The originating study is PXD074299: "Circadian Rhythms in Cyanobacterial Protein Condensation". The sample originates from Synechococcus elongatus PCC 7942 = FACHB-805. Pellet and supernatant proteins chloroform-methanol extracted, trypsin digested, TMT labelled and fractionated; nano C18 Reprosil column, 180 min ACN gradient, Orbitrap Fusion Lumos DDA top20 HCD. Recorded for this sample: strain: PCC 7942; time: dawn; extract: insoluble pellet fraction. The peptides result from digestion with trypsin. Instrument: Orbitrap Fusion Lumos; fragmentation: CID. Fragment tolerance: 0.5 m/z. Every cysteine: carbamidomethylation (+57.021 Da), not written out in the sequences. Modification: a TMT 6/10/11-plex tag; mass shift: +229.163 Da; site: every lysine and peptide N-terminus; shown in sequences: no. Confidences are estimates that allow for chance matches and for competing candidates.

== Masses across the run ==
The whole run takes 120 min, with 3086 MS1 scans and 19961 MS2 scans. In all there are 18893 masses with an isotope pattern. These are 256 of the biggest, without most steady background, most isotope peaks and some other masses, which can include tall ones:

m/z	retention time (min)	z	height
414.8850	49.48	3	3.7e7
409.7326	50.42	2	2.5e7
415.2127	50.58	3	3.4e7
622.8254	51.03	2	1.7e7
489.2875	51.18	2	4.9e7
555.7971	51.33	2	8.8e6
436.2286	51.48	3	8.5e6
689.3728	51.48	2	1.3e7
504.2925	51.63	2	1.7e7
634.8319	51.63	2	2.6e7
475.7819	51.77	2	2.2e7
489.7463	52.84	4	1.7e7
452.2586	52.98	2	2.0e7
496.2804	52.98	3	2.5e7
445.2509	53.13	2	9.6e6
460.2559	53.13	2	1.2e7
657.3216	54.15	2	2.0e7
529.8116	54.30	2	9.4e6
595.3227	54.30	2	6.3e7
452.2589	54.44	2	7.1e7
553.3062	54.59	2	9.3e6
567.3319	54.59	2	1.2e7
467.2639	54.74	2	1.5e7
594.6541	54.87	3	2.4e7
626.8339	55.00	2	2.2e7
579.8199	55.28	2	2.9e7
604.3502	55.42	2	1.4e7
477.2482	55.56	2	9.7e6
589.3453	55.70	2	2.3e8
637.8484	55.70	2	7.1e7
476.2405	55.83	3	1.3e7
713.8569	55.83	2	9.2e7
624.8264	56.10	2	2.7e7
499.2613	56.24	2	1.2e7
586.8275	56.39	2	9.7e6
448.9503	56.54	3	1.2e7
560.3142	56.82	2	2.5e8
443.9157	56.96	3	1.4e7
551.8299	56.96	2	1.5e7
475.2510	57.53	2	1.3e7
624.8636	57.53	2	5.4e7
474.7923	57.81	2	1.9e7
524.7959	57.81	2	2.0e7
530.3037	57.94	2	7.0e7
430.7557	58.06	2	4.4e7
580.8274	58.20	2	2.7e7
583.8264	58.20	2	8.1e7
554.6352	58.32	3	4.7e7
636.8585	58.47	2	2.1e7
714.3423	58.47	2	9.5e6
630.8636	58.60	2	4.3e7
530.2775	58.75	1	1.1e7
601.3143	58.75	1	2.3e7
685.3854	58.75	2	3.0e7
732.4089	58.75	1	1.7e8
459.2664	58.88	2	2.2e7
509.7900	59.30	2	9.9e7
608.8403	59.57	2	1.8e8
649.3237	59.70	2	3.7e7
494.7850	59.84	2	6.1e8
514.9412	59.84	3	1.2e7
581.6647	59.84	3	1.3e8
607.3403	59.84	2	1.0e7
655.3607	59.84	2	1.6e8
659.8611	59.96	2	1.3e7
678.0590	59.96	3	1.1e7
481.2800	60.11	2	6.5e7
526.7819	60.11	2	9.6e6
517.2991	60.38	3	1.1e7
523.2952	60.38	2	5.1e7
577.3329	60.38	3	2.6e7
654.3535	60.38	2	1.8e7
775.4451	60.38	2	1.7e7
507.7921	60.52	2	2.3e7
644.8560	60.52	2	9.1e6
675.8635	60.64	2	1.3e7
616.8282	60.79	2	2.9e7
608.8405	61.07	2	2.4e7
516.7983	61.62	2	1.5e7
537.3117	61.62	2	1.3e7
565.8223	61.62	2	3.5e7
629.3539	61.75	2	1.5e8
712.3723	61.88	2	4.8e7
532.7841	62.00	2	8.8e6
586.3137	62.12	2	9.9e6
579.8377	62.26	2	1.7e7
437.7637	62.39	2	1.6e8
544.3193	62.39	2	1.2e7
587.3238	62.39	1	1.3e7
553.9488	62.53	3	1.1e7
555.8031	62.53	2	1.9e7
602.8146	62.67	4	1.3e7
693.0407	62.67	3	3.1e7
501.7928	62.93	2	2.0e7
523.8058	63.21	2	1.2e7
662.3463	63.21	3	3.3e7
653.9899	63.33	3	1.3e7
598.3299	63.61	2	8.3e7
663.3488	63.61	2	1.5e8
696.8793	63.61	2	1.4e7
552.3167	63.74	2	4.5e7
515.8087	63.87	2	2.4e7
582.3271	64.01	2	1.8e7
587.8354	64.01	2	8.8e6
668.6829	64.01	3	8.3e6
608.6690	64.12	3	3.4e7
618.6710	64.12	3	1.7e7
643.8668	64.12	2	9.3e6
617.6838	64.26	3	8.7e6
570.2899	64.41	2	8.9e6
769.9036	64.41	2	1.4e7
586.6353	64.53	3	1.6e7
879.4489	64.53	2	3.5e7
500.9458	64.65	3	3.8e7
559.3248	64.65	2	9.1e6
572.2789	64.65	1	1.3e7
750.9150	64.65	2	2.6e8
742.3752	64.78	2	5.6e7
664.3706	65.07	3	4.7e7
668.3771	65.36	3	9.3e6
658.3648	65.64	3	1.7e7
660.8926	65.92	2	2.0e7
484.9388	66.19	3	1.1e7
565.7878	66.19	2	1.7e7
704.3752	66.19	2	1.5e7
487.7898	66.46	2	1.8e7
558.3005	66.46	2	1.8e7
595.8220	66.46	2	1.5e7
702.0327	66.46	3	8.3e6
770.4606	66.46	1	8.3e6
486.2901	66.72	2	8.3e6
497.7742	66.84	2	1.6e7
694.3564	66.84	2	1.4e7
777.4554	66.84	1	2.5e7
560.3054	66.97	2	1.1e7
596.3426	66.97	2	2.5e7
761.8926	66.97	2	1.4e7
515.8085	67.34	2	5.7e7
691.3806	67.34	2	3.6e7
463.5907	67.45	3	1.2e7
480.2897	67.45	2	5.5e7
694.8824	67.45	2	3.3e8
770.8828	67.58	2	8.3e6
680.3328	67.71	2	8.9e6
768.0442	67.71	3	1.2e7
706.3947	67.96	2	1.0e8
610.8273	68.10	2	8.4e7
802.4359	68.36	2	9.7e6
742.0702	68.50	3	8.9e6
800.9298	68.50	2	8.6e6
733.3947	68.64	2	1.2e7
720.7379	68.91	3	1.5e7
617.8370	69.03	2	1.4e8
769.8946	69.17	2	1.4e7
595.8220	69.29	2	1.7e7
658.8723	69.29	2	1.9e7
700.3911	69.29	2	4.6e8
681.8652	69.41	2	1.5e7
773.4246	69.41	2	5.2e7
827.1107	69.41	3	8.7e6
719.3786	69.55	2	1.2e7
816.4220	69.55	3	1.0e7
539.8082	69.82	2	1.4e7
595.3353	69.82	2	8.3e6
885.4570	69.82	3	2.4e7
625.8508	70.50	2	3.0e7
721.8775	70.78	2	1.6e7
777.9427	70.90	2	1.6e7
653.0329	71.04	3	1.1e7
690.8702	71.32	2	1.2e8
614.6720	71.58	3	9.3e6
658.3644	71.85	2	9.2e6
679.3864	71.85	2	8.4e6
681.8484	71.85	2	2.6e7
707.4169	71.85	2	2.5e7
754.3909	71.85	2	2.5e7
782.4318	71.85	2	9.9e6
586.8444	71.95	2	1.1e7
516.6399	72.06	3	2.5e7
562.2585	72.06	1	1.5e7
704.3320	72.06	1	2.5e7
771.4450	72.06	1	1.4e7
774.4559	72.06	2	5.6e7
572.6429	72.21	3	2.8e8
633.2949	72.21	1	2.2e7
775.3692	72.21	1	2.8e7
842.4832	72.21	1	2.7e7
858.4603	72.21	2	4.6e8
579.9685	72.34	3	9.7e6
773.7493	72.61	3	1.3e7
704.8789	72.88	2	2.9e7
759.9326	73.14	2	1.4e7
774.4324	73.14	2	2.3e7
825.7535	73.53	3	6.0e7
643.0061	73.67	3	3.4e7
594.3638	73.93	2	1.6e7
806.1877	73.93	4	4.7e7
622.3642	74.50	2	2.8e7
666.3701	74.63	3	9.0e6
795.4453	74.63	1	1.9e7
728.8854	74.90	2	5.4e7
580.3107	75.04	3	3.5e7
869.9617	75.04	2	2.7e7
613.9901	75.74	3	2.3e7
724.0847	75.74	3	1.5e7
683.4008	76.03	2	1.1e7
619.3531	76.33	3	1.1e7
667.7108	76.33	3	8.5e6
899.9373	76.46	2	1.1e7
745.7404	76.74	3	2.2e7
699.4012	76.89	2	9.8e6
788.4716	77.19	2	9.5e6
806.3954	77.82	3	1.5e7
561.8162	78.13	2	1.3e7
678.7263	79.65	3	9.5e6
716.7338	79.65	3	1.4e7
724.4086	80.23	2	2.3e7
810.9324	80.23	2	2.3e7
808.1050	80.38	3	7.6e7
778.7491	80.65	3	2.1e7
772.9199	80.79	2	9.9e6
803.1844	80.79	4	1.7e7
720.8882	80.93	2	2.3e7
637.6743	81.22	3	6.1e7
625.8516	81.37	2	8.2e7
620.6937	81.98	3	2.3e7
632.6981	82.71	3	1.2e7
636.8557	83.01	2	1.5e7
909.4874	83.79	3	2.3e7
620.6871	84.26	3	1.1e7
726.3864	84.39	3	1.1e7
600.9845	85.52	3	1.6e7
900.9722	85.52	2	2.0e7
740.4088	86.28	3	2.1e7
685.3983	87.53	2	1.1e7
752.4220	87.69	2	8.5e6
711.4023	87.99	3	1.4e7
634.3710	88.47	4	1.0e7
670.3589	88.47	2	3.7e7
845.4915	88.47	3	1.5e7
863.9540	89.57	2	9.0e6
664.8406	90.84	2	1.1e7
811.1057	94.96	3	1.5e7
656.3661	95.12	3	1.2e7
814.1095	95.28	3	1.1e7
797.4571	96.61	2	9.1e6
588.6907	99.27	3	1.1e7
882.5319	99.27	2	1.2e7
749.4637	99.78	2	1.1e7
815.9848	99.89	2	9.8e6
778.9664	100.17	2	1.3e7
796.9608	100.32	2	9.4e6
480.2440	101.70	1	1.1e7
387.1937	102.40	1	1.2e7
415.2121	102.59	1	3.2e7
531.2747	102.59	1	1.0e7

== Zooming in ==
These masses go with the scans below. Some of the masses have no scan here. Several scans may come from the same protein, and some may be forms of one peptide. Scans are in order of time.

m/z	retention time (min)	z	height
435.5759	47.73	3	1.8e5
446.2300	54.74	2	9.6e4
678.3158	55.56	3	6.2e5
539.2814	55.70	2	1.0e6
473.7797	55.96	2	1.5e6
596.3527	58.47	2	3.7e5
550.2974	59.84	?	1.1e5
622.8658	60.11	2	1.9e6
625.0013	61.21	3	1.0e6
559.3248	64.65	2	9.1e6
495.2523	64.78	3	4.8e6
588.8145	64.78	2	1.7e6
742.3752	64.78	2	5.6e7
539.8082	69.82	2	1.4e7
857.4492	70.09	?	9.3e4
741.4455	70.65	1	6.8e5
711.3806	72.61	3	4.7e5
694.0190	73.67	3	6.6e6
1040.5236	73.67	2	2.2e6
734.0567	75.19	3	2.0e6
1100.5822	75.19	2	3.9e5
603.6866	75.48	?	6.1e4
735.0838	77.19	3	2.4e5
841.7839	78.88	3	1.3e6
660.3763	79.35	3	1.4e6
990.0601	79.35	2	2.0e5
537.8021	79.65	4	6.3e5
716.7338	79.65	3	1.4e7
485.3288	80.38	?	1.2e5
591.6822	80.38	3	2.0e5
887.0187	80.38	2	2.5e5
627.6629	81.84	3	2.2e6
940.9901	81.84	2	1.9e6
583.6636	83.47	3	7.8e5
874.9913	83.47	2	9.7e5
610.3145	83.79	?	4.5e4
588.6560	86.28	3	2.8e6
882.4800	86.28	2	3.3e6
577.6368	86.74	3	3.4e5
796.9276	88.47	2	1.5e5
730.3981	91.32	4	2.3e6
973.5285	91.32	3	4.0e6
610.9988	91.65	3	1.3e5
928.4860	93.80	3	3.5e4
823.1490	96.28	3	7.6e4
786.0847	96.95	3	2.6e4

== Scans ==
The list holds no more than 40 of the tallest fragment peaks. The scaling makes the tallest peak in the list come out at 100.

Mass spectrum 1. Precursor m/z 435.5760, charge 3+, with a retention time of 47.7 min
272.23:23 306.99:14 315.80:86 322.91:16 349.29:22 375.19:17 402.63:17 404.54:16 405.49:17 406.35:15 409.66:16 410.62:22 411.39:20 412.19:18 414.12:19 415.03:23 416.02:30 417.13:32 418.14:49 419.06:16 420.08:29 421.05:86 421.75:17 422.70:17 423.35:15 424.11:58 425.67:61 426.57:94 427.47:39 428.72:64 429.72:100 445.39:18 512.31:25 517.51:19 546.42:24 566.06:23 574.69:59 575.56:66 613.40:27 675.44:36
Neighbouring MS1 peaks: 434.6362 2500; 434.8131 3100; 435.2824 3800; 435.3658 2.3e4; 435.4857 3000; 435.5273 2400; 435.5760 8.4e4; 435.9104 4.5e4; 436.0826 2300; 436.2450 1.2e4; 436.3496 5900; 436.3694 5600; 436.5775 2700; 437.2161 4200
Proposed sequence: SQTETTRPR
Posterior probability: 0.99
What each peak is:
y2: 272.23
y5++: 315.80
p-H2O+++: 429.72
b2: 445.39
b7++: 517.51
b3: 546.42
b8++: 566.06
b4: 675.44

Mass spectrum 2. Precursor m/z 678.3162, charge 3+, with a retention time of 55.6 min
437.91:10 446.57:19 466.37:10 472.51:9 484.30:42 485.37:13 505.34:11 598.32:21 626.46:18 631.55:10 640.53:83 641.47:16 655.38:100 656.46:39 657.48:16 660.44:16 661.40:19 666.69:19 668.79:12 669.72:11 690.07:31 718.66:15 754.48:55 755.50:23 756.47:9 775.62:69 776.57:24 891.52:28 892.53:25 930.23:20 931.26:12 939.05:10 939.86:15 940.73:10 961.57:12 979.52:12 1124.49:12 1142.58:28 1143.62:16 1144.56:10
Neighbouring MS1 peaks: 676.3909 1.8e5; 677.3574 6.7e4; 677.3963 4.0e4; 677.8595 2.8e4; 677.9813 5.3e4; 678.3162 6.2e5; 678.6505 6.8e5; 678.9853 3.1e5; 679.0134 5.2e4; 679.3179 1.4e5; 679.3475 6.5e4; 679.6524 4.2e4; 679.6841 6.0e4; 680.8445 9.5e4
Proposed sequence: CDSAGTASYHVGNPPDR
Posterior probability: 0.99
What each peak is:
y8++: 446.57
y4: 484.30
y4 isotope: 485.37
b2: 505.34
y5: 598.32
b10-H2O++: 631.55
b10++: 640.53
y6: 655.38
y6 isotope: 656.46
b11++: 690.07
b12++: 718.66
y7: 754.48
y7 isotope: 755.50
b13++: 775.62
y8: 891.52
b16++: 930.23
b8: 979.52
b9: 1142.58
b9 isotope: 1143.62

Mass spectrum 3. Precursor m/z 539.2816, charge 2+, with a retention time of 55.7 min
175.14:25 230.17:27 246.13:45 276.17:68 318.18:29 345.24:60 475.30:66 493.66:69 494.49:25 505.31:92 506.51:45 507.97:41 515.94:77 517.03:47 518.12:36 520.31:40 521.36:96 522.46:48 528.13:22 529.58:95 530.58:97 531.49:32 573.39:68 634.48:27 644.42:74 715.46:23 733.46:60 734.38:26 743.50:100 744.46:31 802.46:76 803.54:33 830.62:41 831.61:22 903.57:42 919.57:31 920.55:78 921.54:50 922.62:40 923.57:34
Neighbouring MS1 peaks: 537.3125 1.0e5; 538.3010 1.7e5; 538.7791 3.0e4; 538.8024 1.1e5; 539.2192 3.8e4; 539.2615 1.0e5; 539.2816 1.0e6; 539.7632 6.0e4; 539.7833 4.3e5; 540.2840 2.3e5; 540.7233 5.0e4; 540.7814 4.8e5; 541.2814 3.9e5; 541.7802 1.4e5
Proposed sequence: DVEAVCR
Posterior probability: 0.99
What each peak is:
y1: 175.14
b1: 345.24
y4: 505.31
p-H2O++: 530.58
b3: 573.39
y5: 634.48
b4: 644.42
y6-H2O or a5: 715.46
y6: 733.46
y6 isotope: 734.38
b5: 743.50
b5 isotope: 744.46
b6: 903.57

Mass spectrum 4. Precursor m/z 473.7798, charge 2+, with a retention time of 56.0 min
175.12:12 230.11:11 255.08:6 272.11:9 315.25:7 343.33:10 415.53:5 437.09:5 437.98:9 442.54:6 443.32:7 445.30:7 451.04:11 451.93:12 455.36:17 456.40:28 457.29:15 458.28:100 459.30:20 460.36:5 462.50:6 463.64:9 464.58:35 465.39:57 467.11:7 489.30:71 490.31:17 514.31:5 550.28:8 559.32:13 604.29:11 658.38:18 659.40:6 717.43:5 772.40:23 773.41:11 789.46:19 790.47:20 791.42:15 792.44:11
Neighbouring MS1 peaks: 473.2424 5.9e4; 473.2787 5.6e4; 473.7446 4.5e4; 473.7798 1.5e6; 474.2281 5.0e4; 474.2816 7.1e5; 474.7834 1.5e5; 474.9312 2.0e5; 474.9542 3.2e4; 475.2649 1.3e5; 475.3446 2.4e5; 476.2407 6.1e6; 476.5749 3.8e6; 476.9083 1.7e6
Proposed sequence: DSGAIVR
Posterior probability: 0.30
What each peak is:
y1: 175.12
y4: 458.28
y4 isotope: 459.30
p-H2O++: 464.58
b3: 489.30
b3 isotope: 490.31
b6: 772.40
b6 isotope: 773.41

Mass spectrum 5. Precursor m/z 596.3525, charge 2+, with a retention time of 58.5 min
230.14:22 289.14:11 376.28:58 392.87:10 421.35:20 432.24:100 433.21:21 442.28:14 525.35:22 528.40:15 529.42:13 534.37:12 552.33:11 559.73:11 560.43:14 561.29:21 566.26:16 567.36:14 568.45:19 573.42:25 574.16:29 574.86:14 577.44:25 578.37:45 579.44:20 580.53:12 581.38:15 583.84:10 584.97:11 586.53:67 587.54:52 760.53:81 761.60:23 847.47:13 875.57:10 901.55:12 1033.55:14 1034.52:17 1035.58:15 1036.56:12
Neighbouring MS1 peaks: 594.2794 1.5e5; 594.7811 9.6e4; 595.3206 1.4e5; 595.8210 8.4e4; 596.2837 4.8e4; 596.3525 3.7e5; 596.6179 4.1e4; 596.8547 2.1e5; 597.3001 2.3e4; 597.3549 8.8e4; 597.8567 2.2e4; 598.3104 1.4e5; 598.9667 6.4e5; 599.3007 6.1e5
Proposed sequence: SN[Deamidated]EAALK
Posterior probability: 0.98
What each peak is:
a1: 289.14
y1: 376.28
b2: 432.24
b2 isotope: 433.21
y3: 560.43
b3: 561.29
y5: 760.53
y5 isotope: 761.60
y6: 875.57

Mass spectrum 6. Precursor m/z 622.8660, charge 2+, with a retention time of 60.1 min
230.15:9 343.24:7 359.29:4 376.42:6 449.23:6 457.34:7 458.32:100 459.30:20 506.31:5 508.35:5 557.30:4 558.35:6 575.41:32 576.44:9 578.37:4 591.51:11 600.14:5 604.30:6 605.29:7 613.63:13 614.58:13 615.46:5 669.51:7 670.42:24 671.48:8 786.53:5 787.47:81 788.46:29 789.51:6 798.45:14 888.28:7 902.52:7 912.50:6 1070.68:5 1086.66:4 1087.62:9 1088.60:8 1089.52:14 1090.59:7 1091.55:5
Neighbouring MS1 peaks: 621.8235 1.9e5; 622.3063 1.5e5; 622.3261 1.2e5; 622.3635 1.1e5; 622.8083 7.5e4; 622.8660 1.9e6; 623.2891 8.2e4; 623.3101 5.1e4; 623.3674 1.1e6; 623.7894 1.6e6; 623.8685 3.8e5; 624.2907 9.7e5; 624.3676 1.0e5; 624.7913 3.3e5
Proposed sequence: LDPDQAK
Posterior probability: 0.99
What each peak is:
b1: 343.24
y1-NH3: 359.29
y1: 376.42
b2: 458.32
b2 isotope: 459.30
y3-H2O: 557.30
y3-NH3: 558.35
y3: 575.41
y3 isotope: 576.44
p-H2O++: 613.63
b4: 670.42
b4 isotope: 671.48
y5: 787.47
y5 isotope: 788.46
b5: 798.45
y6: 902.52

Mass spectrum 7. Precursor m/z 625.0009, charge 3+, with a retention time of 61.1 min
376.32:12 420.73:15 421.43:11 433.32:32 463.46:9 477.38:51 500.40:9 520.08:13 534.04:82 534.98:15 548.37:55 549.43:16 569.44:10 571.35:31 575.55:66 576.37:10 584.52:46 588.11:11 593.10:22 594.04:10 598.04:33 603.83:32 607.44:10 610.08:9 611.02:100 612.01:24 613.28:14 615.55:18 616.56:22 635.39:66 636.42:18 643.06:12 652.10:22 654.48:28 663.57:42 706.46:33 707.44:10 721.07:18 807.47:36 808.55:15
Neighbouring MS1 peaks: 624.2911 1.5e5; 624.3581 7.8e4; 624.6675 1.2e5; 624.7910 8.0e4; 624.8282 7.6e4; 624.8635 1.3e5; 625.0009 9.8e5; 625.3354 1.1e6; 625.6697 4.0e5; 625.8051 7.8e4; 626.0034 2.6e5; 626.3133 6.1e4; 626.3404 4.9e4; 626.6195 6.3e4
Proposed sequence: GM[Oxidation]HPGDILTASN[Deamidated]GK
Posterior probability: 0.60
Other possibilities: GMHP[Oxidation]GDILTASN[Deamidated]GK (confidence 0.20); GMH[Oxidation]PGDILTASN[Deamidated]GK (confidence 0.15)
The peaks do not settle the modification site.
What each peak is for the first candidate:
y1: 376.32
b6++: 420.73
y2: 433.32
b7++: 477.38
b8++: 534.04
y3: 548.37
y3 isotope: 549.43
b3: 571.35
b9++: 584.52
y4: 635.39
y4 isotope: 636.42
y11++: 652.10
b11-H2O++: 654.48
b11++: 663.57
y5: 706.46
y5 isotope: 707.44
b12++: 721.07
y6: 807.47
y6 isotope: 808.55

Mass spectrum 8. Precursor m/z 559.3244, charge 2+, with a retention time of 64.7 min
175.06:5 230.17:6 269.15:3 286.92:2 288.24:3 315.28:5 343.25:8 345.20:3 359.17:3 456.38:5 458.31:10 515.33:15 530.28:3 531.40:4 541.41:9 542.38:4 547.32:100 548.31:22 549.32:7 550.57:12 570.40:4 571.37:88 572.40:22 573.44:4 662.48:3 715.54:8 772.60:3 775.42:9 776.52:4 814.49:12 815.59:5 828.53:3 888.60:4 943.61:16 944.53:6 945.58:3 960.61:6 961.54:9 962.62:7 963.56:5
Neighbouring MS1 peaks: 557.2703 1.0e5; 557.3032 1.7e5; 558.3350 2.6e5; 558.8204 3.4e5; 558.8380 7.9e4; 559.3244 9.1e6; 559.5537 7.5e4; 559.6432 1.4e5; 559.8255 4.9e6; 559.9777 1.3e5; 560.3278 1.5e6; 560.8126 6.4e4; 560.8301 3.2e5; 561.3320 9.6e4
Proposed sequence: LLDSGVER
Posterior probability: 0.99
What each peak is:
y1: 175.06
a1: 315.28
b1: 343.25
b2: 456.38
y5-NH3: 530.28
y5: 547.32
y5 isotope: 548.31
p-H2O++: 550.57
b3: 571.37
b3 isotope: 572.40
y6: 662.48
b5: 715.54
y7: 775.42
y7 isotope: 776.52
b6: 814.49
b6 isotope: 815.59
b7: 943.61
b7 isotope: 944.53

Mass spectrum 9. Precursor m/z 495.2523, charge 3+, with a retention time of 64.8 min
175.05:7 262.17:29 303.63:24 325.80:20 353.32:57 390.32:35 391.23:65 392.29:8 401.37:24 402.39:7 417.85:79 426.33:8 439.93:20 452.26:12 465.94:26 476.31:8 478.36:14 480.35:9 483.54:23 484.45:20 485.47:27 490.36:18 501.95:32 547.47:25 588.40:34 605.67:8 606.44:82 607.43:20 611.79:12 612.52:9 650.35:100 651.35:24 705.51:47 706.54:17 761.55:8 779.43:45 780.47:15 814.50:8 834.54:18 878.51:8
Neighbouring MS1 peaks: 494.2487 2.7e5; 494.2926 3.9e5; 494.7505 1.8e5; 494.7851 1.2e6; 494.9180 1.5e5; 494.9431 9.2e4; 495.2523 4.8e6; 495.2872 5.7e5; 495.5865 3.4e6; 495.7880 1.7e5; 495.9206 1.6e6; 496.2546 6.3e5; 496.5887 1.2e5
Proposed sequence: TFQVECVESR
Posterior probability: 0.99
What each peak is:
y1: 175.05
y2: 262.17
y5++: 325.80
b4++: 353.32
y6++: 390.32
y3: 391.23
y3 isotope: 392.29
b5++: 417.85
y7++: 439.93
b2: 478.36
y4: 490.36
b7++: 547.47
b3-H2O: 588.40
b3: 606.44
b3 isotope: 607.43
b8++: 611.79
y5: 650.35
y5 isotope: 651.35
b4: 705.51
b4 isotope: 706.54
y6-H2O: 761.55
y6: 779.43
y6 isotope: 780.47
b5: 834.54
y7: 878.51

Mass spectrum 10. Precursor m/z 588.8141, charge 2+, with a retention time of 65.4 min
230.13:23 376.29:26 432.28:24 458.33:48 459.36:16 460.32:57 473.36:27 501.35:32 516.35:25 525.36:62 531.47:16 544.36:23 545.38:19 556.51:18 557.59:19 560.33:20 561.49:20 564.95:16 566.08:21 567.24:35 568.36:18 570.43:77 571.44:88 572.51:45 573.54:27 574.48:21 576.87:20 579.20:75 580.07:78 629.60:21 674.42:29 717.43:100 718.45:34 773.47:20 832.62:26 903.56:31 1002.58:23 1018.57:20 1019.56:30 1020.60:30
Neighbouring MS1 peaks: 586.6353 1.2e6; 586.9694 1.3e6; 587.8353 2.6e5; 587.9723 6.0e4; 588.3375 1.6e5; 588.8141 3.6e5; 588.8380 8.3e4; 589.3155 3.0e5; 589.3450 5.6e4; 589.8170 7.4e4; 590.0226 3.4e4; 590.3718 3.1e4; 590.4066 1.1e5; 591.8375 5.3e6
Proposed sequence: GVSDEWVR
Posterior probability: 0.95
What each peak is:
y3: 460.32
b3: 473.36
b4-H2O: 570.43
p-H2O++: 580.07
b5: 717.43
b5 isotope: 718.45
y6-H2O: 773.47
b6: 903.56
b7: 1002.58

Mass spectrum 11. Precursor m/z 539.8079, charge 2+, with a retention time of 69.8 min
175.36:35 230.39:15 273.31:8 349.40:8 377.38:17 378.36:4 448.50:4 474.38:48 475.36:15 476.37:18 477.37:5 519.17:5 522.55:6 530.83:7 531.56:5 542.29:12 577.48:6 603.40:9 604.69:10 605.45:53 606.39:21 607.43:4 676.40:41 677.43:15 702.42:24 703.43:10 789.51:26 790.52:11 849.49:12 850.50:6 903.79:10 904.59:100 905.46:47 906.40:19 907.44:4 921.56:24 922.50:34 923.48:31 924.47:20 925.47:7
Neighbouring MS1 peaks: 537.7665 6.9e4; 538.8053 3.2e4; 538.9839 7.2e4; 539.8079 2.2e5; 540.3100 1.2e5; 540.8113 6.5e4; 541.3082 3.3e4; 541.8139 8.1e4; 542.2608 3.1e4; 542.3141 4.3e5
Proposed sequence: FVEALDR
Posterior probability: 0.99
What each peak is:
y1: 175.36
a1: 349.40
b1: 377.38
b1 isotope: 378.36
a2: 448.50
y4: 474.38
y4 isotope: 475.36
b2: 476.37
b2 isotope: 477.37
p-H2O++: 530.83
a3: 577.48
y5: 603.40
b3: 605.45
b3 isotope: 606.39
b4: 676.40
b4 isotope: 677.43
y6: 702.42
y6 isotope: 703.43
b5: 789.51
b5 isotope: 790.52
b6: 904.59
b6 isotope: 905.46

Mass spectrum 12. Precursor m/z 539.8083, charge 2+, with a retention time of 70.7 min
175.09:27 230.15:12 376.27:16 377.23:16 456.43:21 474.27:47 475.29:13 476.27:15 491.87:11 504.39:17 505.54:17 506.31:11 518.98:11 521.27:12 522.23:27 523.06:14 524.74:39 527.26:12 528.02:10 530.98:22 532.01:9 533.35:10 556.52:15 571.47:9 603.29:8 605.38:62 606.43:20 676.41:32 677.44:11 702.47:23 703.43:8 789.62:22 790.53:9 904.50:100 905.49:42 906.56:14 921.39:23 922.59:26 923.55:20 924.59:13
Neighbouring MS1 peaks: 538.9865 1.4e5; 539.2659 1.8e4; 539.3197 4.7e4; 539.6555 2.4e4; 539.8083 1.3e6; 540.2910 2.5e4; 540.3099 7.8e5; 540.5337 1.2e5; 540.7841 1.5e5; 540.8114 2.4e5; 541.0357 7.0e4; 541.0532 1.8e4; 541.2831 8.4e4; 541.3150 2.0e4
The same precursor as scan 11. Recurring here: scan 11's b3, b4, b5, b6, y1, y4, y5 and y6.
Proposed sequence: FVEALDR
Posterior probability: 0.99
What each peak is:
y1: 175.09
b1: 377.23
y4: 474.27
y4 isotope: 475.29
b2: 476.27
p-H2O++: 530.98
y5: 603.29
b3: 605.38
b3 isotope: 606.43
b4: 676.41
b4 isotope: 677.44
y6: 702.47
y6 isotope: 703.43
b5: 789.62
b5 isotope: 790.53
b6: 904.50
b6 isotope: 905.49

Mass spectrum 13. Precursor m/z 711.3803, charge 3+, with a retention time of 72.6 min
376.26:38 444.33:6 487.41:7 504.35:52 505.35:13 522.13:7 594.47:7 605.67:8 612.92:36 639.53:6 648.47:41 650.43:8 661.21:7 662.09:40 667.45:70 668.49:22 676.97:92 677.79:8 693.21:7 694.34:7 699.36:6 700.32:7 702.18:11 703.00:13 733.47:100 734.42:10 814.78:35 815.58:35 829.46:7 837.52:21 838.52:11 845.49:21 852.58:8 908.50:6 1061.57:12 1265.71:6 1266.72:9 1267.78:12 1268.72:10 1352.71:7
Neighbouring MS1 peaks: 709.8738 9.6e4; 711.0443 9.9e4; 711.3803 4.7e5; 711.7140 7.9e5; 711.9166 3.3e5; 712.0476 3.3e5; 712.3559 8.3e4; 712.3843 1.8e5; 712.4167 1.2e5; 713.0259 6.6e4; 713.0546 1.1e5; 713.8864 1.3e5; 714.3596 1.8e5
Proposed sequence: TGTDQISEYAGLYQK
Posterior probability: 0.99
What each peak is:
y1: 376.26
y2-NH3: 487.41
y2: 504.35
y2 isotope: 505.35
b9++: 612.92
b10-H2O++: 639.53
b10++: 648.47
y3-NH3: 650.43
y3: 667.45
y3 isotope: 668.49
b11++: 676.97
b12++: 733.47
b13++: 814.78
y5: 837.52
y5 isotope: 838.52
b6: 845.49
y6: 908.50
b8: 1061.57
b11: 1352.71

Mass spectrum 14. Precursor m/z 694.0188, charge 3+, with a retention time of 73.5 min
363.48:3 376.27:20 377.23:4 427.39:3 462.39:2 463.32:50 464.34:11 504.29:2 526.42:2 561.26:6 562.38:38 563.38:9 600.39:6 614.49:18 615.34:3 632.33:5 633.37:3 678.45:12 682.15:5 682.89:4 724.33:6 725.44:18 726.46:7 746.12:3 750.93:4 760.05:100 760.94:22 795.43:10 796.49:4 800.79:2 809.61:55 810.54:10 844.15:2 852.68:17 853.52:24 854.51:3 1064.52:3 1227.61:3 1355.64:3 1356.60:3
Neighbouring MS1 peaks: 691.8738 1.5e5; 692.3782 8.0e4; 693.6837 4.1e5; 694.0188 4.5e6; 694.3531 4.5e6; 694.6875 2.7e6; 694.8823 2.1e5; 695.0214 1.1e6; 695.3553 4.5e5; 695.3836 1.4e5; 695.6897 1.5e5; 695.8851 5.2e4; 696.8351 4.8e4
Proposed sequence: SEWYGPDYQYVSK
Posterior probability: 0.99
What each peak is:
y1: 376.27
y1 isotope: 377.23
y5++: 427.39
y2: 463.32
y2 isotope: 464.34
y3: 562.38
y3 isotope: 563.38
b8++: 614.49
b3: 632.33
b9++: 678.45
y4: 725.44
y4 isotope: 726.46
b10-H2O++: 750.93
b10++: 760.05
b4: 795.43
b4 isotope: 796.49
b11++: 809.61
b12++: 852.68
y5: 853.52
y5 isotope: 854.51
b7: 1064.52
b8: 1227.61
b9: 1355.64
b9 isotope: 1356.60

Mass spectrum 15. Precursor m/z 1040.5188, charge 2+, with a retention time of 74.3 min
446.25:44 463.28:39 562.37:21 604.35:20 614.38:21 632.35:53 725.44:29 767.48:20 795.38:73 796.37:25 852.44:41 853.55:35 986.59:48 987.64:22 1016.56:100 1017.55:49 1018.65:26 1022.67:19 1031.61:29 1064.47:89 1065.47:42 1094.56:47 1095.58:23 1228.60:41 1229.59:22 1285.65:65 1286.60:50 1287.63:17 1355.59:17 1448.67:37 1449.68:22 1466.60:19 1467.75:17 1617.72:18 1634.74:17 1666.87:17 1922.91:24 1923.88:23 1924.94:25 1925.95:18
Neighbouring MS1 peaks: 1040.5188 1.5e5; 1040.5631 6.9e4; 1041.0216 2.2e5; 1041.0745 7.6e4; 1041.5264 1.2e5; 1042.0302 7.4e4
The same neutral mass as scan 14, in a different charge state. Shared peaks include that scan's b3, b4, b7, b9, y2, y3 and y4.
Proposed sequence: SEWYGPDYQYVSK
Posterior probability: 0.90
What each peak is:
b2: 446.25
y2: 463.28
y3: 562.37
a3: 604.35
b3-H2O: 614.38
b3: 632.35
y4: 725.44
a4: 767.48
b4: 795.38
b4 isotope: 796.37
b5: 852.44
y6: 1016.56
y6 isotope: 1017.55
p-H2O++: 1031.61
b7: 1064.47
b7 isotope: 1065.47
y8: 1228.60
y8 isotope: 1229.59
y9: 1285.65
y9 isotope: 1286.60
b9: 1355.59
y10: 1448.67
y10 isotope: 1449.68
b11: 1617.72
y11: 1634.74

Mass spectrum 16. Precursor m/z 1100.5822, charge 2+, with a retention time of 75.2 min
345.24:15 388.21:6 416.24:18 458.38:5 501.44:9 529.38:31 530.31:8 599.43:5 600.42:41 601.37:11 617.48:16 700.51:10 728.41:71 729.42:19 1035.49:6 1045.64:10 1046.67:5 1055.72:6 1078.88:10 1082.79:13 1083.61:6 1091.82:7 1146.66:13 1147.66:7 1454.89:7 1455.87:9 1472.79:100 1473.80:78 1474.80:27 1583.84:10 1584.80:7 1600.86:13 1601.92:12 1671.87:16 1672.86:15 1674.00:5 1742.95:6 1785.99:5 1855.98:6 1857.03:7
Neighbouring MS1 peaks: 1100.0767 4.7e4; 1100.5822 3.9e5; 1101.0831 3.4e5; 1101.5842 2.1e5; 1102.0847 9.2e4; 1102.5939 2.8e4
Proposed sequence: DALAQPTQTGNTWEVALR
Posterior probability: 0.90
What each peak is:
b1: 345.24
a2: 388.21
b2: 416.24
y4: 458.38
a3: 501.44
b3: 529.38
b3 isotope: 530.31
b4: 600.42
b4 isotope: 601.37
a5: 700.51
b5: 728.41
b5 isotope: 729.42
y9: 1045.64
y9 isotope: 1046.67
p-H2O++: 1091.82
y10: 1146.66
y10 isotope: 1147.66
y13-H2O: 1454.89
y13: 1472.79
y13 isotope: 1473.80
y14-NH3: 1583.84
y14-NH3 isotope: 1584.80
y14: 1600.86
y14 isotope: 1601.92
y15: 1671.87
y15 isotope: 1672.86
b14: 1742.95
y17: 1855.98
y17 isotope: 1857.03

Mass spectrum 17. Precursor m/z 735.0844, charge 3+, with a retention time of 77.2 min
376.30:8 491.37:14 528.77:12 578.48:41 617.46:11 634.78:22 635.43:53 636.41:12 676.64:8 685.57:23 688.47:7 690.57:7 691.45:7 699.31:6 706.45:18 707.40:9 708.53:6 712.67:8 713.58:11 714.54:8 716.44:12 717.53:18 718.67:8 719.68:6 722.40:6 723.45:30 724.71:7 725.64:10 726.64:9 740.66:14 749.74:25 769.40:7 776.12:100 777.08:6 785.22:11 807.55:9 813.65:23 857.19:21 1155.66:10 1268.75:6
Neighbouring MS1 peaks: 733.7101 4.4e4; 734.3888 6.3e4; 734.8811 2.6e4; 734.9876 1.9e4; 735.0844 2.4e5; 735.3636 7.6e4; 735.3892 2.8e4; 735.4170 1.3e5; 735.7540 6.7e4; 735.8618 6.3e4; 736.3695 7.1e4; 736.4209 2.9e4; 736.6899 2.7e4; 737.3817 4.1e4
Proposed sequence: VNGLGVSEAVIQTAGSDK
Posterior probability: 0.99
What each peak is:
y1: 376.30
y2: 491.37
b9++: 528.77
y3 or b10++: 578.48
y4-H2O: 617.46
b11++: 634.78
y4: 635.43
y4 isotope: 636.41
y5-H2O: 688.47
b12++: 699.31
y5: 706.45
y5 isotope: 707.40
b13-H2O++: 740.66
b13++: 749.74
b6: 769.40
b14-H2O++: 776.12
b14++: 785.22
y6: 807.55
b15++: 813.65
b16++: 857.19
b10: 1155.66
b11: 1268.75

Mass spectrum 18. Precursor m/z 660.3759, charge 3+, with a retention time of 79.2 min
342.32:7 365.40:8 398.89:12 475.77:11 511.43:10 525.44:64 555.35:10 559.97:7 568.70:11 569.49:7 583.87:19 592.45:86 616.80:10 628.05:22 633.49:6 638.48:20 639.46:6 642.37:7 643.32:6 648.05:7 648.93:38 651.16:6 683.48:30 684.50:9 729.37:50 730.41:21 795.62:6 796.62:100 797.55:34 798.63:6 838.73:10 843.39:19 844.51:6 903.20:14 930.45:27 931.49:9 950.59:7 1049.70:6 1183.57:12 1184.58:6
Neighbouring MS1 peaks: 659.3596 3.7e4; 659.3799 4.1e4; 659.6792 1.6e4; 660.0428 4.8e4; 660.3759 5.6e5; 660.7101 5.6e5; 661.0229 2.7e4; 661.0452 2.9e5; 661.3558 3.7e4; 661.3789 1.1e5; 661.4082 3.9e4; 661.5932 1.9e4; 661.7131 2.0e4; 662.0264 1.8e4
Proposed sequence: ILVQLPGVSNPEQAER
Posterior probability: 0.90
What each peak is:
b4++: 342.32
y6++: 365.40
b5++: 398.89
b8++: 525.44
b3: 555.35
b9-H2O++: 559.97
b9++: 568.70
y11++: 592.45
b10-H2O++: 616.80
y12++: 648.93
b4: 683.48
b4 isotope: 684.50
y6: 729.37
y6 isotope: 730.41
b5: 796.62
b5 isotope: 797.55
b14++: 838.73
y7: 843.39
y7 isotope: 844.51
b15++: 903.20
y8: 930.45
y8 isotope: 931.49
b7: 950.59
b8: 1049.70
y11: 1183.57
y11 isotope: 1184.58

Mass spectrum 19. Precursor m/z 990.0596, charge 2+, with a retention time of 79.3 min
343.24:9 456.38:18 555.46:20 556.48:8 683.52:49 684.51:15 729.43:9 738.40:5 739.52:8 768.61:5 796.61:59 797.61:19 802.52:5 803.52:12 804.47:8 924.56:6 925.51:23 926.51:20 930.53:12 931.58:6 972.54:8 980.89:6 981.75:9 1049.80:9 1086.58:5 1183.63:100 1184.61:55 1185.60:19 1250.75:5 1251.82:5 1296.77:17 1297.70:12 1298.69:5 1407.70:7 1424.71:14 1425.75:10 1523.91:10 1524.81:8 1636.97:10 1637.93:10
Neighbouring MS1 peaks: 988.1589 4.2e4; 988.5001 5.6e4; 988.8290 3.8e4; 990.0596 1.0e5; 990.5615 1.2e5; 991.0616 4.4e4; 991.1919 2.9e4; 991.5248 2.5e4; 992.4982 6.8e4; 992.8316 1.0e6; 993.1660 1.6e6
Same neutral mass as scan 18, at another charge and at about the same time. Recurring here: that scan's b3, b4, b5, b8, y6, y8 and y11.
Proposed sequence: ILVQLPGVSNPEQAER
Posterior probability: 0.99
What each peak is:
b1: 343.24
b2: 456.38
b3: 555.46
b3 isotope: 556.48
b4: 683.52
b4 isotope: 684.51
y6: 729.43
a5: 768.61
b5: 796.61
b5 isotope: 797.61
y8: 930.53
y8 isotope: 931.58
b8: 1049.80
y10: 1086.58
y11: 1183.63
y11 isotope: 1184.61
b10: 1250.75
y12: 1296.77
y12 isotope: 1297.70
y13-NH3: 1407.70
y13: 1424.71
y13 isotope: 1425.75
y14: 1523.91
y14 isotope: 1524.81
y15: 1636.97
y15 isotope: 1637.93

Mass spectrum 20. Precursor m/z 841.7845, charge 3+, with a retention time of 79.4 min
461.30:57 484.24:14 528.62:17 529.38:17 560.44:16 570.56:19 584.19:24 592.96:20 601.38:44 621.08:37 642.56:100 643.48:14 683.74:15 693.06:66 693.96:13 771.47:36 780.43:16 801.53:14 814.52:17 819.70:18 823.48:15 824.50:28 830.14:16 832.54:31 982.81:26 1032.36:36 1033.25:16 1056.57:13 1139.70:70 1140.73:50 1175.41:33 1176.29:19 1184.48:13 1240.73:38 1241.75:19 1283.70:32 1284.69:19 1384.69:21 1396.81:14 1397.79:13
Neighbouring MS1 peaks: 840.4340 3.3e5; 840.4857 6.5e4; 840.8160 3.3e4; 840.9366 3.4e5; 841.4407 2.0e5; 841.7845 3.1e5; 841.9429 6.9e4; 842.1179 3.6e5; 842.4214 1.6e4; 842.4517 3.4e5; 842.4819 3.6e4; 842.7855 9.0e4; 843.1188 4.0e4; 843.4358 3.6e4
Proposed sequence: EQNPGTEAQVTPLQQLVSQAR
Posterior probability: 0.90
What each peak is:
y4: 461.30
y5: 560.44
y10++: 570.56
b9++: 592.96
b3: 601.38
y11++: 621.08
b10++: 642.56
b11++: 693.06
y7: 801.53
b16++: 982.81
b17++: 1032.36
b8: 1056.57
y10 or b19++: 1139.70
b20++: 1175.41
b9: 1184.48
y11: 1240.73
y11 isotope: 1241.75
b10: 1283.70
b10 isotope: 1284.69
b11: 1384.69

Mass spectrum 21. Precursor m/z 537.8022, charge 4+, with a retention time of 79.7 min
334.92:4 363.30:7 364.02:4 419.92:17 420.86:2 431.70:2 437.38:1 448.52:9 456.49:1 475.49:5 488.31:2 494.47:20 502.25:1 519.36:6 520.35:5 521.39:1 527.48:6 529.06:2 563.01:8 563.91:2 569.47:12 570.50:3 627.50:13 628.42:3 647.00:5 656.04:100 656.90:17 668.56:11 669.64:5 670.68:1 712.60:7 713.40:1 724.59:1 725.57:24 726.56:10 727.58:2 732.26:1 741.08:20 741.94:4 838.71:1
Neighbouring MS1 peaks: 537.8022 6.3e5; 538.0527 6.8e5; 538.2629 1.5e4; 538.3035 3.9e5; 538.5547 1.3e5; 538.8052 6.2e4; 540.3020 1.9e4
Proposed sequence: LILVGLGESPTTEDYRR
Posterior probability: 0.99
What each peak is:
b7++: 448.52
y12+++: 475.49
y3 or y13+++: 494.47
y8++: 519.36
y14+++: 527.48
y9++: 563.01
b3: 569.47
b3 isotope: 570.50
y10++: 627.50
y11++: 656.04
b4: 668.56
b4 isotope: 669.64
y12++: 712.60
b5: 725.57
b5 isotope: 726.56
y13++: 741.08

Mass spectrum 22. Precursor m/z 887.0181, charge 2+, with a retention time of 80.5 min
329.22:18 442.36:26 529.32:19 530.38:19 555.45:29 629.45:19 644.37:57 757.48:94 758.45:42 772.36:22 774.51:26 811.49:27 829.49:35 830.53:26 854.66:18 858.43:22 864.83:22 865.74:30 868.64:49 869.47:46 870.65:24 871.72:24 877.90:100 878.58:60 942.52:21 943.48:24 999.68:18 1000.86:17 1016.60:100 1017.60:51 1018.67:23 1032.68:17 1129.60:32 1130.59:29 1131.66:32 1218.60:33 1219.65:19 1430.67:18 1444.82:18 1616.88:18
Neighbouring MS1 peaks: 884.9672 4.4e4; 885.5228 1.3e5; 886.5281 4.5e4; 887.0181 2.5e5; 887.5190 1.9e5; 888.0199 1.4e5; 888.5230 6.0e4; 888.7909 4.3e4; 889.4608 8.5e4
Proposed sequence: VLLSN[Deamidated]LEGTAVTAVR
Posterior probability: 0.98
What each peak is:
b1: 329.22
b2: 442.36
b3: 555.45
b5: 757.48
b5 isotope: 758.45
y8: 774.51
p-H2O++: 877.90
b7: 999.68
y10: 1016.60
y10 isotope: 1017.60
y11: 1131.66
y12: 1218.60
y12 isotope: 1219.65
y14: 1444.82

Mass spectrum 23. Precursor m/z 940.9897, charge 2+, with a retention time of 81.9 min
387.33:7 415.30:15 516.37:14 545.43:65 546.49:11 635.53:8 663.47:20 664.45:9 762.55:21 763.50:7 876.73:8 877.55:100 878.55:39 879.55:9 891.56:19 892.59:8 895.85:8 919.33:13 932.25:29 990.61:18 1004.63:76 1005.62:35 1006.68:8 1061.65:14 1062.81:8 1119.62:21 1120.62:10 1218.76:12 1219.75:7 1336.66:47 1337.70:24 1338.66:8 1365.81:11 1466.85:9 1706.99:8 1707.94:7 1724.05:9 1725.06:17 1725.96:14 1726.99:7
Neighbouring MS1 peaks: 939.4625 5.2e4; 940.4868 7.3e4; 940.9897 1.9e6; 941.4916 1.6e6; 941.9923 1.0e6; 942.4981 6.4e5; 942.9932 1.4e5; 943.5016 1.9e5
Proposed sequence: GGATFVDIACDASLVR
Posterior probability: 0.99
What each peak is:
b3: 415.30
b4: 516.37
y5: 545.43
y5 isotope: 546.49
a5: 635.53
b5: 663.47
b5 isotope: 664.45
b6: 762.55
b6 isotope: 763.50
b7: 877.55
b7 isotope: 878.55
y8: 891.56
y8 isotope: 892.59
p-H2O++: 932.25
b8: 990.61
y9: 1004.63
y9 isotope: 1005.62
b9: 1061.65
b9 isotope: 1062.81
y10: 1119.62
y10 isotope: 1120.62
y11: 1218.76
y11 isotope: 1219.75
b11: 1336.66
b11 isotope: 1337.70
y12: 1365.81
y13: 1466.85
b15: 1706.99
b15 isotope: 1707.94

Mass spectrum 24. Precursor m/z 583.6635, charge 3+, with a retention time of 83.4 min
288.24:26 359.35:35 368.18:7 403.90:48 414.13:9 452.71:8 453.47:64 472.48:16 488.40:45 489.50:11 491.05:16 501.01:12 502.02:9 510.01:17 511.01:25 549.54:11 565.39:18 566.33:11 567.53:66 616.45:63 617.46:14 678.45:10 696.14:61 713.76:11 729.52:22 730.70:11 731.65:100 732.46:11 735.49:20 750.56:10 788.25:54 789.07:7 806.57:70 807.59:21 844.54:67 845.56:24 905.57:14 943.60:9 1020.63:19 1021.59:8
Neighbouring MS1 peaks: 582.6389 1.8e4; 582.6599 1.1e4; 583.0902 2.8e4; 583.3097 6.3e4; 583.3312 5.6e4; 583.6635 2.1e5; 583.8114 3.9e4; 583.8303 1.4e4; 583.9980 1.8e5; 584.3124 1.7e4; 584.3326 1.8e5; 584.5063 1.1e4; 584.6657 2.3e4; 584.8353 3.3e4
Proposed sequence: ALYTGAVDLQEALR
Posterior probability: 0.99
What each peak is:
y2: 288.24
y3: 359.35
b5++: 368.18
b6++: 403.90
b7++: 453.47
y8++: 472.48
y4: 488.40
y4 isotope: 489.50
b8++: 511.01
a3: 549.54
b9++: 567.53
y5: 616.45
y5 isotope: 617.46
b4: 678.45
b11++: 696.14
y6: 729.52
y6 isotope: 730.70
b12++: 731.65
b5: 735.49
b13++: 788.25
b6: 806.57
b6 isotope: 807.59
y7: 844.54
y7 isotope: 845.56
b7: 905.57
y8: 943.60
b8: 1020.63
b8 isotope: 1021.59

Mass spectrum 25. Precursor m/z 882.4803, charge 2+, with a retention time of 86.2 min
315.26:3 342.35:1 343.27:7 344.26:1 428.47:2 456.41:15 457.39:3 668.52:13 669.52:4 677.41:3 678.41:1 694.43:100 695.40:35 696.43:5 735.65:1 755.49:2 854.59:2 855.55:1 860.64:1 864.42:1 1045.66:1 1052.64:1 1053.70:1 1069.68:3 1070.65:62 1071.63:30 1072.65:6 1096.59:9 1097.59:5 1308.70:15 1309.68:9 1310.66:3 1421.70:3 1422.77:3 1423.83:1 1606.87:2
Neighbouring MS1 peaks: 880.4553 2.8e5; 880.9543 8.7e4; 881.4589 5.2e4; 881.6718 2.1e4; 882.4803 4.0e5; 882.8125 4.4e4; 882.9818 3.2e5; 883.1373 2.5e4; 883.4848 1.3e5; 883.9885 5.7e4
Proposed sequence: IIPDSVTDPFFQR
Posterior probability: 0.99
What each peak is:
a1: 315.26
b1: 343.27
a2: 428.47
b2: 456.41
b2 isotope: 457.39
b4: 668.52
b4 isotope: 669.52
y5-NH3: 677.41
y5-NH3 isotope: 678.41
y5: 694.43
y5 isotope: 695.40
b5: 755.49
b6: 854.59
b6 isotope: 855.55
b8-H2O: 1052.64
b8-H2O isotope: 1053.70
b8: 1070.65
b8 isotope: 1071.63
y9: 1096.59
y9 isotope: 1097.59
y11: 1308.70
y11 isotope: 1309.68
y12: 1421.70
y12 isotope: 1422.77

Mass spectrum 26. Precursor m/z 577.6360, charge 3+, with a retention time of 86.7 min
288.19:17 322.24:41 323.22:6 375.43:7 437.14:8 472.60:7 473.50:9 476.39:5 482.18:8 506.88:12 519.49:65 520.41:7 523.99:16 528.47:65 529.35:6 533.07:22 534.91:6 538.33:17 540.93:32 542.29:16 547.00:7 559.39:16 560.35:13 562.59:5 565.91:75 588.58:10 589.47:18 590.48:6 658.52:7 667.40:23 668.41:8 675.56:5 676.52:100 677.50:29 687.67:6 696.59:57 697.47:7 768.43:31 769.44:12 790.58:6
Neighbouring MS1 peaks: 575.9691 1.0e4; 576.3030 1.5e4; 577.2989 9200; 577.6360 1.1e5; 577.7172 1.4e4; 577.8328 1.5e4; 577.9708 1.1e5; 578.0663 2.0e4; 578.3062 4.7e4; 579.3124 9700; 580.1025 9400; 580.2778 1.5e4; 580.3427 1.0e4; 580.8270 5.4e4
Proposed sequence: not identified

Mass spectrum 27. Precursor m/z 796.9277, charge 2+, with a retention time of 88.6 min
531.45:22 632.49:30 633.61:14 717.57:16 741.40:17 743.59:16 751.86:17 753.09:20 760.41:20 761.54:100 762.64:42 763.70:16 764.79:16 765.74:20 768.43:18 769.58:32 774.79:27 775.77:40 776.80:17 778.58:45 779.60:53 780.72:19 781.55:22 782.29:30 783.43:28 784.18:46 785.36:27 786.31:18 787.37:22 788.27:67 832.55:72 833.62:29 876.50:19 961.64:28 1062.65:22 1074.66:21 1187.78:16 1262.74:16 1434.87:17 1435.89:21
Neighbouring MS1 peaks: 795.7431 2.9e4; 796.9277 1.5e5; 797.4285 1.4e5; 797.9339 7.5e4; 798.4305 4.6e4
Proposed sequence: TSLWDELIGSSR
Posterior probability: 0.99
What each peak is:
b3: 531.45
y6: 632.49
y6 isotope: 633.61
b4: 717.57
y7-H2O: 743.59
y7: 761.54
y7 isotope: 762.64
p-H2O++: 788.27
b5: 832.55
b5 isotope: 833.62
y8: 876.50
b6: 961.64
y9: 1062.65
b7: 1074.66
b8: 1187.78
y11: 1262.74

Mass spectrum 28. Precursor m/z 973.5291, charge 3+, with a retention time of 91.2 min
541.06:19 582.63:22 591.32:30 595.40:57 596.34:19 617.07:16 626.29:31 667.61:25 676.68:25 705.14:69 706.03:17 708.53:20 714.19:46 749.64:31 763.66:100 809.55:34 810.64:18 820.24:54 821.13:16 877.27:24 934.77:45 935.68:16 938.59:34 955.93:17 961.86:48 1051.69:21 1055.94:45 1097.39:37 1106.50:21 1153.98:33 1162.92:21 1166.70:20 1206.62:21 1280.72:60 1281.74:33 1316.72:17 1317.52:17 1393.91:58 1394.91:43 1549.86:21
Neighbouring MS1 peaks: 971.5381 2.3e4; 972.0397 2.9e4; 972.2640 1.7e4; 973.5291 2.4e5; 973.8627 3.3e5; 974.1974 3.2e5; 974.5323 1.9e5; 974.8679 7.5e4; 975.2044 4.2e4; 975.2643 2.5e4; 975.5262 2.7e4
Proposed sequence: AVILTHSETSTGVINDLETISGYIR
Posterior probability: 0.99
What each peak is:
b8++: 541.06
b9++: 591.32
y5: 595.40
y5 isotope: 596.34
b12-H2O++: 705.14
y6: 708.53
b12++: 714.19
b13++: 763.66
y7: 809.55
y7 isotope: 810.64
b14++: 820.24
b15++: 877.27
b16++: 934.77
y8: 938.59
y9: 1051.69
b18++: 1055.94
b19++: 1106.50
b20++: 1162.92
y10: 1166.70
b21++: 1206.62
y11: 1280.72
y11 isotope: 1281.74
y12: 1393.91
y12 isotope: 1394.91
y14: 1549.86

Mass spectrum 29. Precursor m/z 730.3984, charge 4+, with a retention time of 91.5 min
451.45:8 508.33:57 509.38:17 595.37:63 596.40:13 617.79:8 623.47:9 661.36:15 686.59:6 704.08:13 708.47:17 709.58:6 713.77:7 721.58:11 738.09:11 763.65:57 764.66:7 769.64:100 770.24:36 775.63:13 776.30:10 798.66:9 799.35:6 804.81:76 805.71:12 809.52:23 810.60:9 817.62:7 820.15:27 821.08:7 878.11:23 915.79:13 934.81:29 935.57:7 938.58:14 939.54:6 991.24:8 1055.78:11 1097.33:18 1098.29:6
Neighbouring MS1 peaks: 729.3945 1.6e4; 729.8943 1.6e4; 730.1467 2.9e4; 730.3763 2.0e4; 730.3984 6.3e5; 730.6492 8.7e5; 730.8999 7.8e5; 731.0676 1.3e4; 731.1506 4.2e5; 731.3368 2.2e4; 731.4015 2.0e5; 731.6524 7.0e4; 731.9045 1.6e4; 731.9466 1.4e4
The same neutral mass as scan 28, at another charge and at about the same time. Shared peaks include scan 28's b13++, b14++, b16++, b18++, y5, y6, y7 and y8.
Proposed sequence: AVILTHSETSTGVINDLETISGYIR
Posterior probability: 0.99
What each peak is:
y3: 451.45
y4: 508.33
y4 isotope: 509.38
y5: 595.37
y5 isotope: 596.40
y6: 708.47
y13-H2O++: 738.09
b13++: 763.65
y14++: 775.63
y7: 809.52
y7 isotope: 810.60
b14++: 820.15
b16++: 934.81
y8: 938.58
y8 isotope: 939.54
b17++: 991.24
b18++: 1055.78

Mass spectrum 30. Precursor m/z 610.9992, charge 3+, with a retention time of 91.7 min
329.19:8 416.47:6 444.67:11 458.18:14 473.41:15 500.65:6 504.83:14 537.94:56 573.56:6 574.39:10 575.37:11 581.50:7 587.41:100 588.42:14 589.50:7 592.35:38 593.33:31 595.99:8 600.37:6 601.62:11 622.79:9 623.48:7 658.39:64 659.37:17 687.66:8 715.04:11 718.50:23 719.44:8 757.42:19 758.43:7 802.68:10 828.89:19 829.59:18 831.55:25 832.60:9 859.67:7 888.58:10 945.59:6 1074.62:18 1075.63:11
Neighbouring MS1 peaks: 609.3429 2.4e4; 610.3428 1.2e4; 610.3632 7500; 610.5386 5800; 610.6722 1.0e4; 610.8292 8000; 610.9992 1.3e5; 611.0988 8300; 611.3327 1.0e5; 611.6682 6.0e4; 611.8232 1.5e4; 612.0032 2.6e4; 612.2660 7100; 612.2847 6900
Proposed sequence: VLFEIGGEVAEET[Dehydrated]AR
Posterior probability: 0.45
Other possibilities: VLFEIGGEVAEE[Dehydrated]TAR (confidence 0.35)
The peaks do not settle the modification site.
What each peak is for the first candidate:
y3: 329.19
b5++: 416.47
y4: 458.18
b7++: 473.41
y10++: 500.65
b8++: 537.94
y5 or b9++: 587.41
b10++: 622.79
y6: 658.39
y6 isotope: 659.37
b11++: 687.66
b4: 718.50
b4 isotope: 719.44
y7: 757.42
y7 isotope: 758.43
b14++: 828.89
b5: 831.55
b5 isotope: 832.60
b6: 888.58
b7: 945.59
b8: 1074.62
b8 isotope: 1075.63

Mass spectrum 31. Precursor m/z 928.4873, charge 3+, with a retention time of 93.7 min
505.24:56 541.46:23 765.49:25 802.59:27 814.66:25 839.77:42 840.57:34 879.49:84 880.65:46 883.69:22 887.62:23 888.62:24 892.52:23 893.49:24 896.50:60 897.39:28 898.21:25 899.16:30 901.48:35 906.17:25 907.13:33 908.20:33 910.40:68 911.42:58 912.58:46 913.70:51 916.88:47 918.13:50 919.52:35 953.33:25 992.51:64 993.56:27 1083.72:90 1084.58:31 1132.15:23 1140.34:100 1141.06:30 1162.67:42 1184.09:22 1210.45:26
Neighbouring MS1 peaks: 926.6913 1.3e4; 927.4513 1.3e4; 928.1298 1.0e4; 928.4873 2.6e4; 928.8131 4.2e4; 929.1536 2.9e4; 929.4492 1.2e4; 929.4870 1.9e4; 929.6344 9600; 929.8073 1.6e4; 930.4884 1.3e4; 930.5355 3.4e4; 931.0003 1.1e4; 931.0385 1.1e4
Proposed sequence: VLVLCSSGTGAM[Oxidation]EAGIINFLSAGDR
Posterior probability: 0.90
What each peak is:
y5: 505.24
b3: 541.46
y7: 765.49
b14-H2O++: 802.59
b15++: 839.77
y8: 879.49
y8 isotope: 880.65
b16-H2O++: 887.62
b16++: 896.50
b6: 901.48
b17++: 953.33
y9: 992.51
y9 isotope: 993.56
b19++: 1083.72
b20++: 1140.34
y11: 1162.67
b21++: 1184.09

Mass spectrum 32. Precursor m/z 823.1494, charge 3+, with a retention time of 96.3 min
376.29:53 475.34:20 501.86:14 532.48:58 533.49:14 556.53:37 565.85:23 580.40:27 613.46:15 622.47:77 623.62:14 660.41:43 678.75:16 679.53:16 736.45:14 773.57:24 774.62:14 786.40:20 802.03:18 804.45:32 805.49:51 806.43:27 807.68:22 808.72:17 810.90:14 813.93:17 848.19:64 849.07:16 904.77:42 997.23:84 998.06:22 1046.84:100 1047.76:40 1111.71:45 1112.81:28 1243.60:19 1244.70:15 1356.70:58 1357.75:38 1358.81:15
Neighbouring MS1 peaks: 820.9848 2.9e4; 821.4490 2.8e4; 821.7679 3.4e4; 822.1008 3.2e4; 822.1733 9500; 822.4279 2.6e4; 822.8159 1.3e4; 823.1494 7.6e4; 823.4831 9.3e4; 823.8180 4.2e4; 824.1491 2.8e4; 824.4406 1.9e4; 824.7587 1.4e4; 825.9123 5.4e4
Proposed sequence: APDFNN[Deamidated]LQILPQLLQGVK
Posterior probability: 0.50
Other possibilities: APDFN[Deamidated]NLQILPQLLQGVK (confidence 0.25)
The peaks do not settle the modification site.
What each peak is for the first candidate:
y1: 376.29
y2: 475.34
b7++: 501.86
y3: 532.48
y3 isotope: 533.49
y8++: 556.53
b9++: 622.47
y4 or b4: 660.41
b10++: 678.75
y5: 773.57
y5 isotope: 774.62
b13++: 848.19
y14++ or b14++: 904.77
b16++: 997.23
b17++: 1046.84
y8: 1111.71
y8 isotope: 1112.81
b9: 1243.60
b9 isotope: 1244.70
b10: 1356.70
b10 isotope: 1357.75

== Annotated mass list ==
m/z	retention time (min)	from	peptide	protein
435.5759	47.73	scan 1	SQTETTRPR	Thioredoxin domain-containing protein (Q31K50)
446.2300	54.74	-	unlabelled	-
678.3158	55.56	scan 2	CDSAGTASYHVGNPPDR	protein-tyrosine-phosphatase (Q8GMS9)
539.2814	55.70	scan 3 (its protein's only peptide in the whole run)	DVEAVCR	Glycolate oxidase subunit GlcD (Q31RL1) (rests on one peptide)
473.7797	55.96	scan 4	DSGAIVR (only a guess)	protein-tyrosine-phosphatase (Q8GMS9), if the peptide is right
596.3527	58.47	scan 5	SN[Deamidated]EAALK	ndhB
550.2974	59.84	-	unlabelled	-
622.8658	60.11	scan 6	LDPDQAK	Phasin family protein (Q31KN4)
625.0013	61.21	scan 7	GM[Oxidation]HPGDILTASN[Deamidated]GK (site uncertain)	pepA
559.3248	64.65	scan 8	LLDSGVER	hisA
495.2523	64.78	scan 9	TFQVECVESR	rpoA
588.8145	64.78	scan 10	GVSDEWVR	Phasin family protein (Q31KN4)
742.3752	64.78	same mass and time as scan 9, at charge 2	TFQVECVESR	rpoA
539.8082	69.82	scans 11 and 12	FVEALDR	DUF561 domain-containing protein (Q31P52)
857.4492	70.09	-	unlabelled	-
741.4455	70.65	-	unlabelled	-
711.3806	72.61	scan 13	TGTDQISEYAGLYQK	ndhB
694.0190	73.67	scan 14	SEWYGPDYQYVSK	ndhH
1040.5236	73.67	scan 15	SEWYGPDYQYVSK	ndhH
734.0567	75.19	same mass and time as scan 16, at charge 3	DALAQPTQTGNTWEVALR	secD
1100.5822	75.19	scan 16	DALAQPTQTGNTWEVALR	secD
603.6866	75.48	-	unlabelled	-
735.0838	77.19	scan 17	VNGLGVSEAVIQTAGSDK	secD
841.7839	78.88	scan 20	EQNPGTEAQVTPLQQLVSQAR	secD
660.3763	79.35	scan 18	ILVQLPGVSNPEQAER	secD
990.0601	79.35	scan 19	ILVQLPGVSNPEQAER	secD
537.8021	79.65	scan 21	LILVGLGESPTTEDYRR	pepA
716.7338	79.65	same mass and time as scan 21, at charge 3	LILVGLGESPTTEDYRR	pepA
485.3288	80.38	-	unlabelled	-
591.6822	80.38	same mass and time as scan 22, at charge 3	VLLSN[Deamidated]LEGTAVTAVR	rpoA
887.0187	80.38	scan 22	VLLSN[Deamidated]LEGTAVTAVR	rpoA
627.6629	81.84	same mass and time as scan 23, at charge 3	GGATFVDIACDASLVR	DUF561 domain-containing protein (Q31P52)
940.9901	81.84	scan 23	GGATFVDIACDASLVR	DUF561 domain-containing protein (Q31P52)
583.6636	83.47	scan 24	ALYTGAVDLQEALR	hisA
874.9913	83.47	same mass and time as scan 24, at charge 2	ALYTGAVDLQEALR	hisA
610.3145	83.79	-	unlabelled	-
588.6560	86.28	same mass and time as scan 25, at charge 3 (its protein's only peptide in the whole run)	IIPDSVTDPFFQR	arsenite-transporting ATPase (Q31NT0) (rests on one peptide)
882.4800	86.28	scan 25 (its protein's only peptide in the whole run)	IIPDSVTDPFFQR	arsenite-transporting ATPase (Q31NT0) (rests on one peptide)
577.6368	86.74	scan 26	unlabelled	-
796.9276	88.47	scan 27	TSLWDELIGSSR	ATPase (Q8GIU0)
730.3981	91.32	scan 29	AVILTHSETSTGVINDLETISGYIR	Serine--glyoxylate transaminase (Q31RU6)
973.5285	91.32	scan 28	AVILTHSETSTGVINDLETISGYIR	Serine--glyoxylate transaminase (Q31RU6)
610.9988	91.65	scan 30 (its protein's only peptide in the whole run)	VLFEIGGEVAEET[Dehydrated]AR (site uncertain)	rplP (rests on one peptide)
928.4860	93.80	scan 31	VLVLCSSGTGAM[Oxidation]EAGIINFLSAGDR	Serine--glyoxylate transaminase (Q31RU6)
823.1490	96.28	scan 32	APDFNN[Deamidated]LQILPQLLQGVK (only a guess)	ndhH, if the peptide is right
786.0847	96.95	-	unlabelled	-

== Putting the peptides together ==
- Scans 5 and 13: 2 peptides of NAD(P)H-quinone oxidoreductase subunit 2 (ndhB, P29801). These scans cover residues 159-165 and 355-369 of its 521 residues.
- Scans 6 and 10: 2 peptides of Phasin family protein (Synpcc7942_2355, Q31KN4). These scans cover residues 27-34 and 38-44 of its 107 residues.
- Scans 7 and 21: 2 peptides of Probable cytosol aminopeptidase (pepA, O06865). These scans cover residues 74-90 and 318-331 of its 486 residues.
- Scans 8 and 24: 2 peptides of 1-(5-phosphoribosyl)-5-[(5-phosphoribosylamino)methylideneamino] imidazole-4-carboxamide isomerase (hisA, Q8GJM0). These scans cover residues 92-99 and 224-237 of its 256 residues.
- Scans 9 and 22: 2 peptides of DNA-directed RNA polymerase subunit alpha (rpoA, Q31L30). These scans cover residues 2-11 and 42-56 of its 309 residues.
- Scans 11, 12 and 23: 2 peptides of DUF561 domain-containing protein (Synpcc7942_1137, Q31P52). These scans cover residues 41-56 and 235-241 of its 248 residues.
- Scans 16, 17, 18, 19 and 20: 4 peptides of Protein translocase subunit SecD (secD, Q31RZ5). These scans cover residues 68-101, 113-133 and 178-195 of its 464 residues.
- Scans 28, 29 and 31: 2 peptides of Serine--glyoxylate transaminase (Synpcc7942_0191, Q31RU6). These scans cover residues 56-80 and 134-158 of its 382 residues.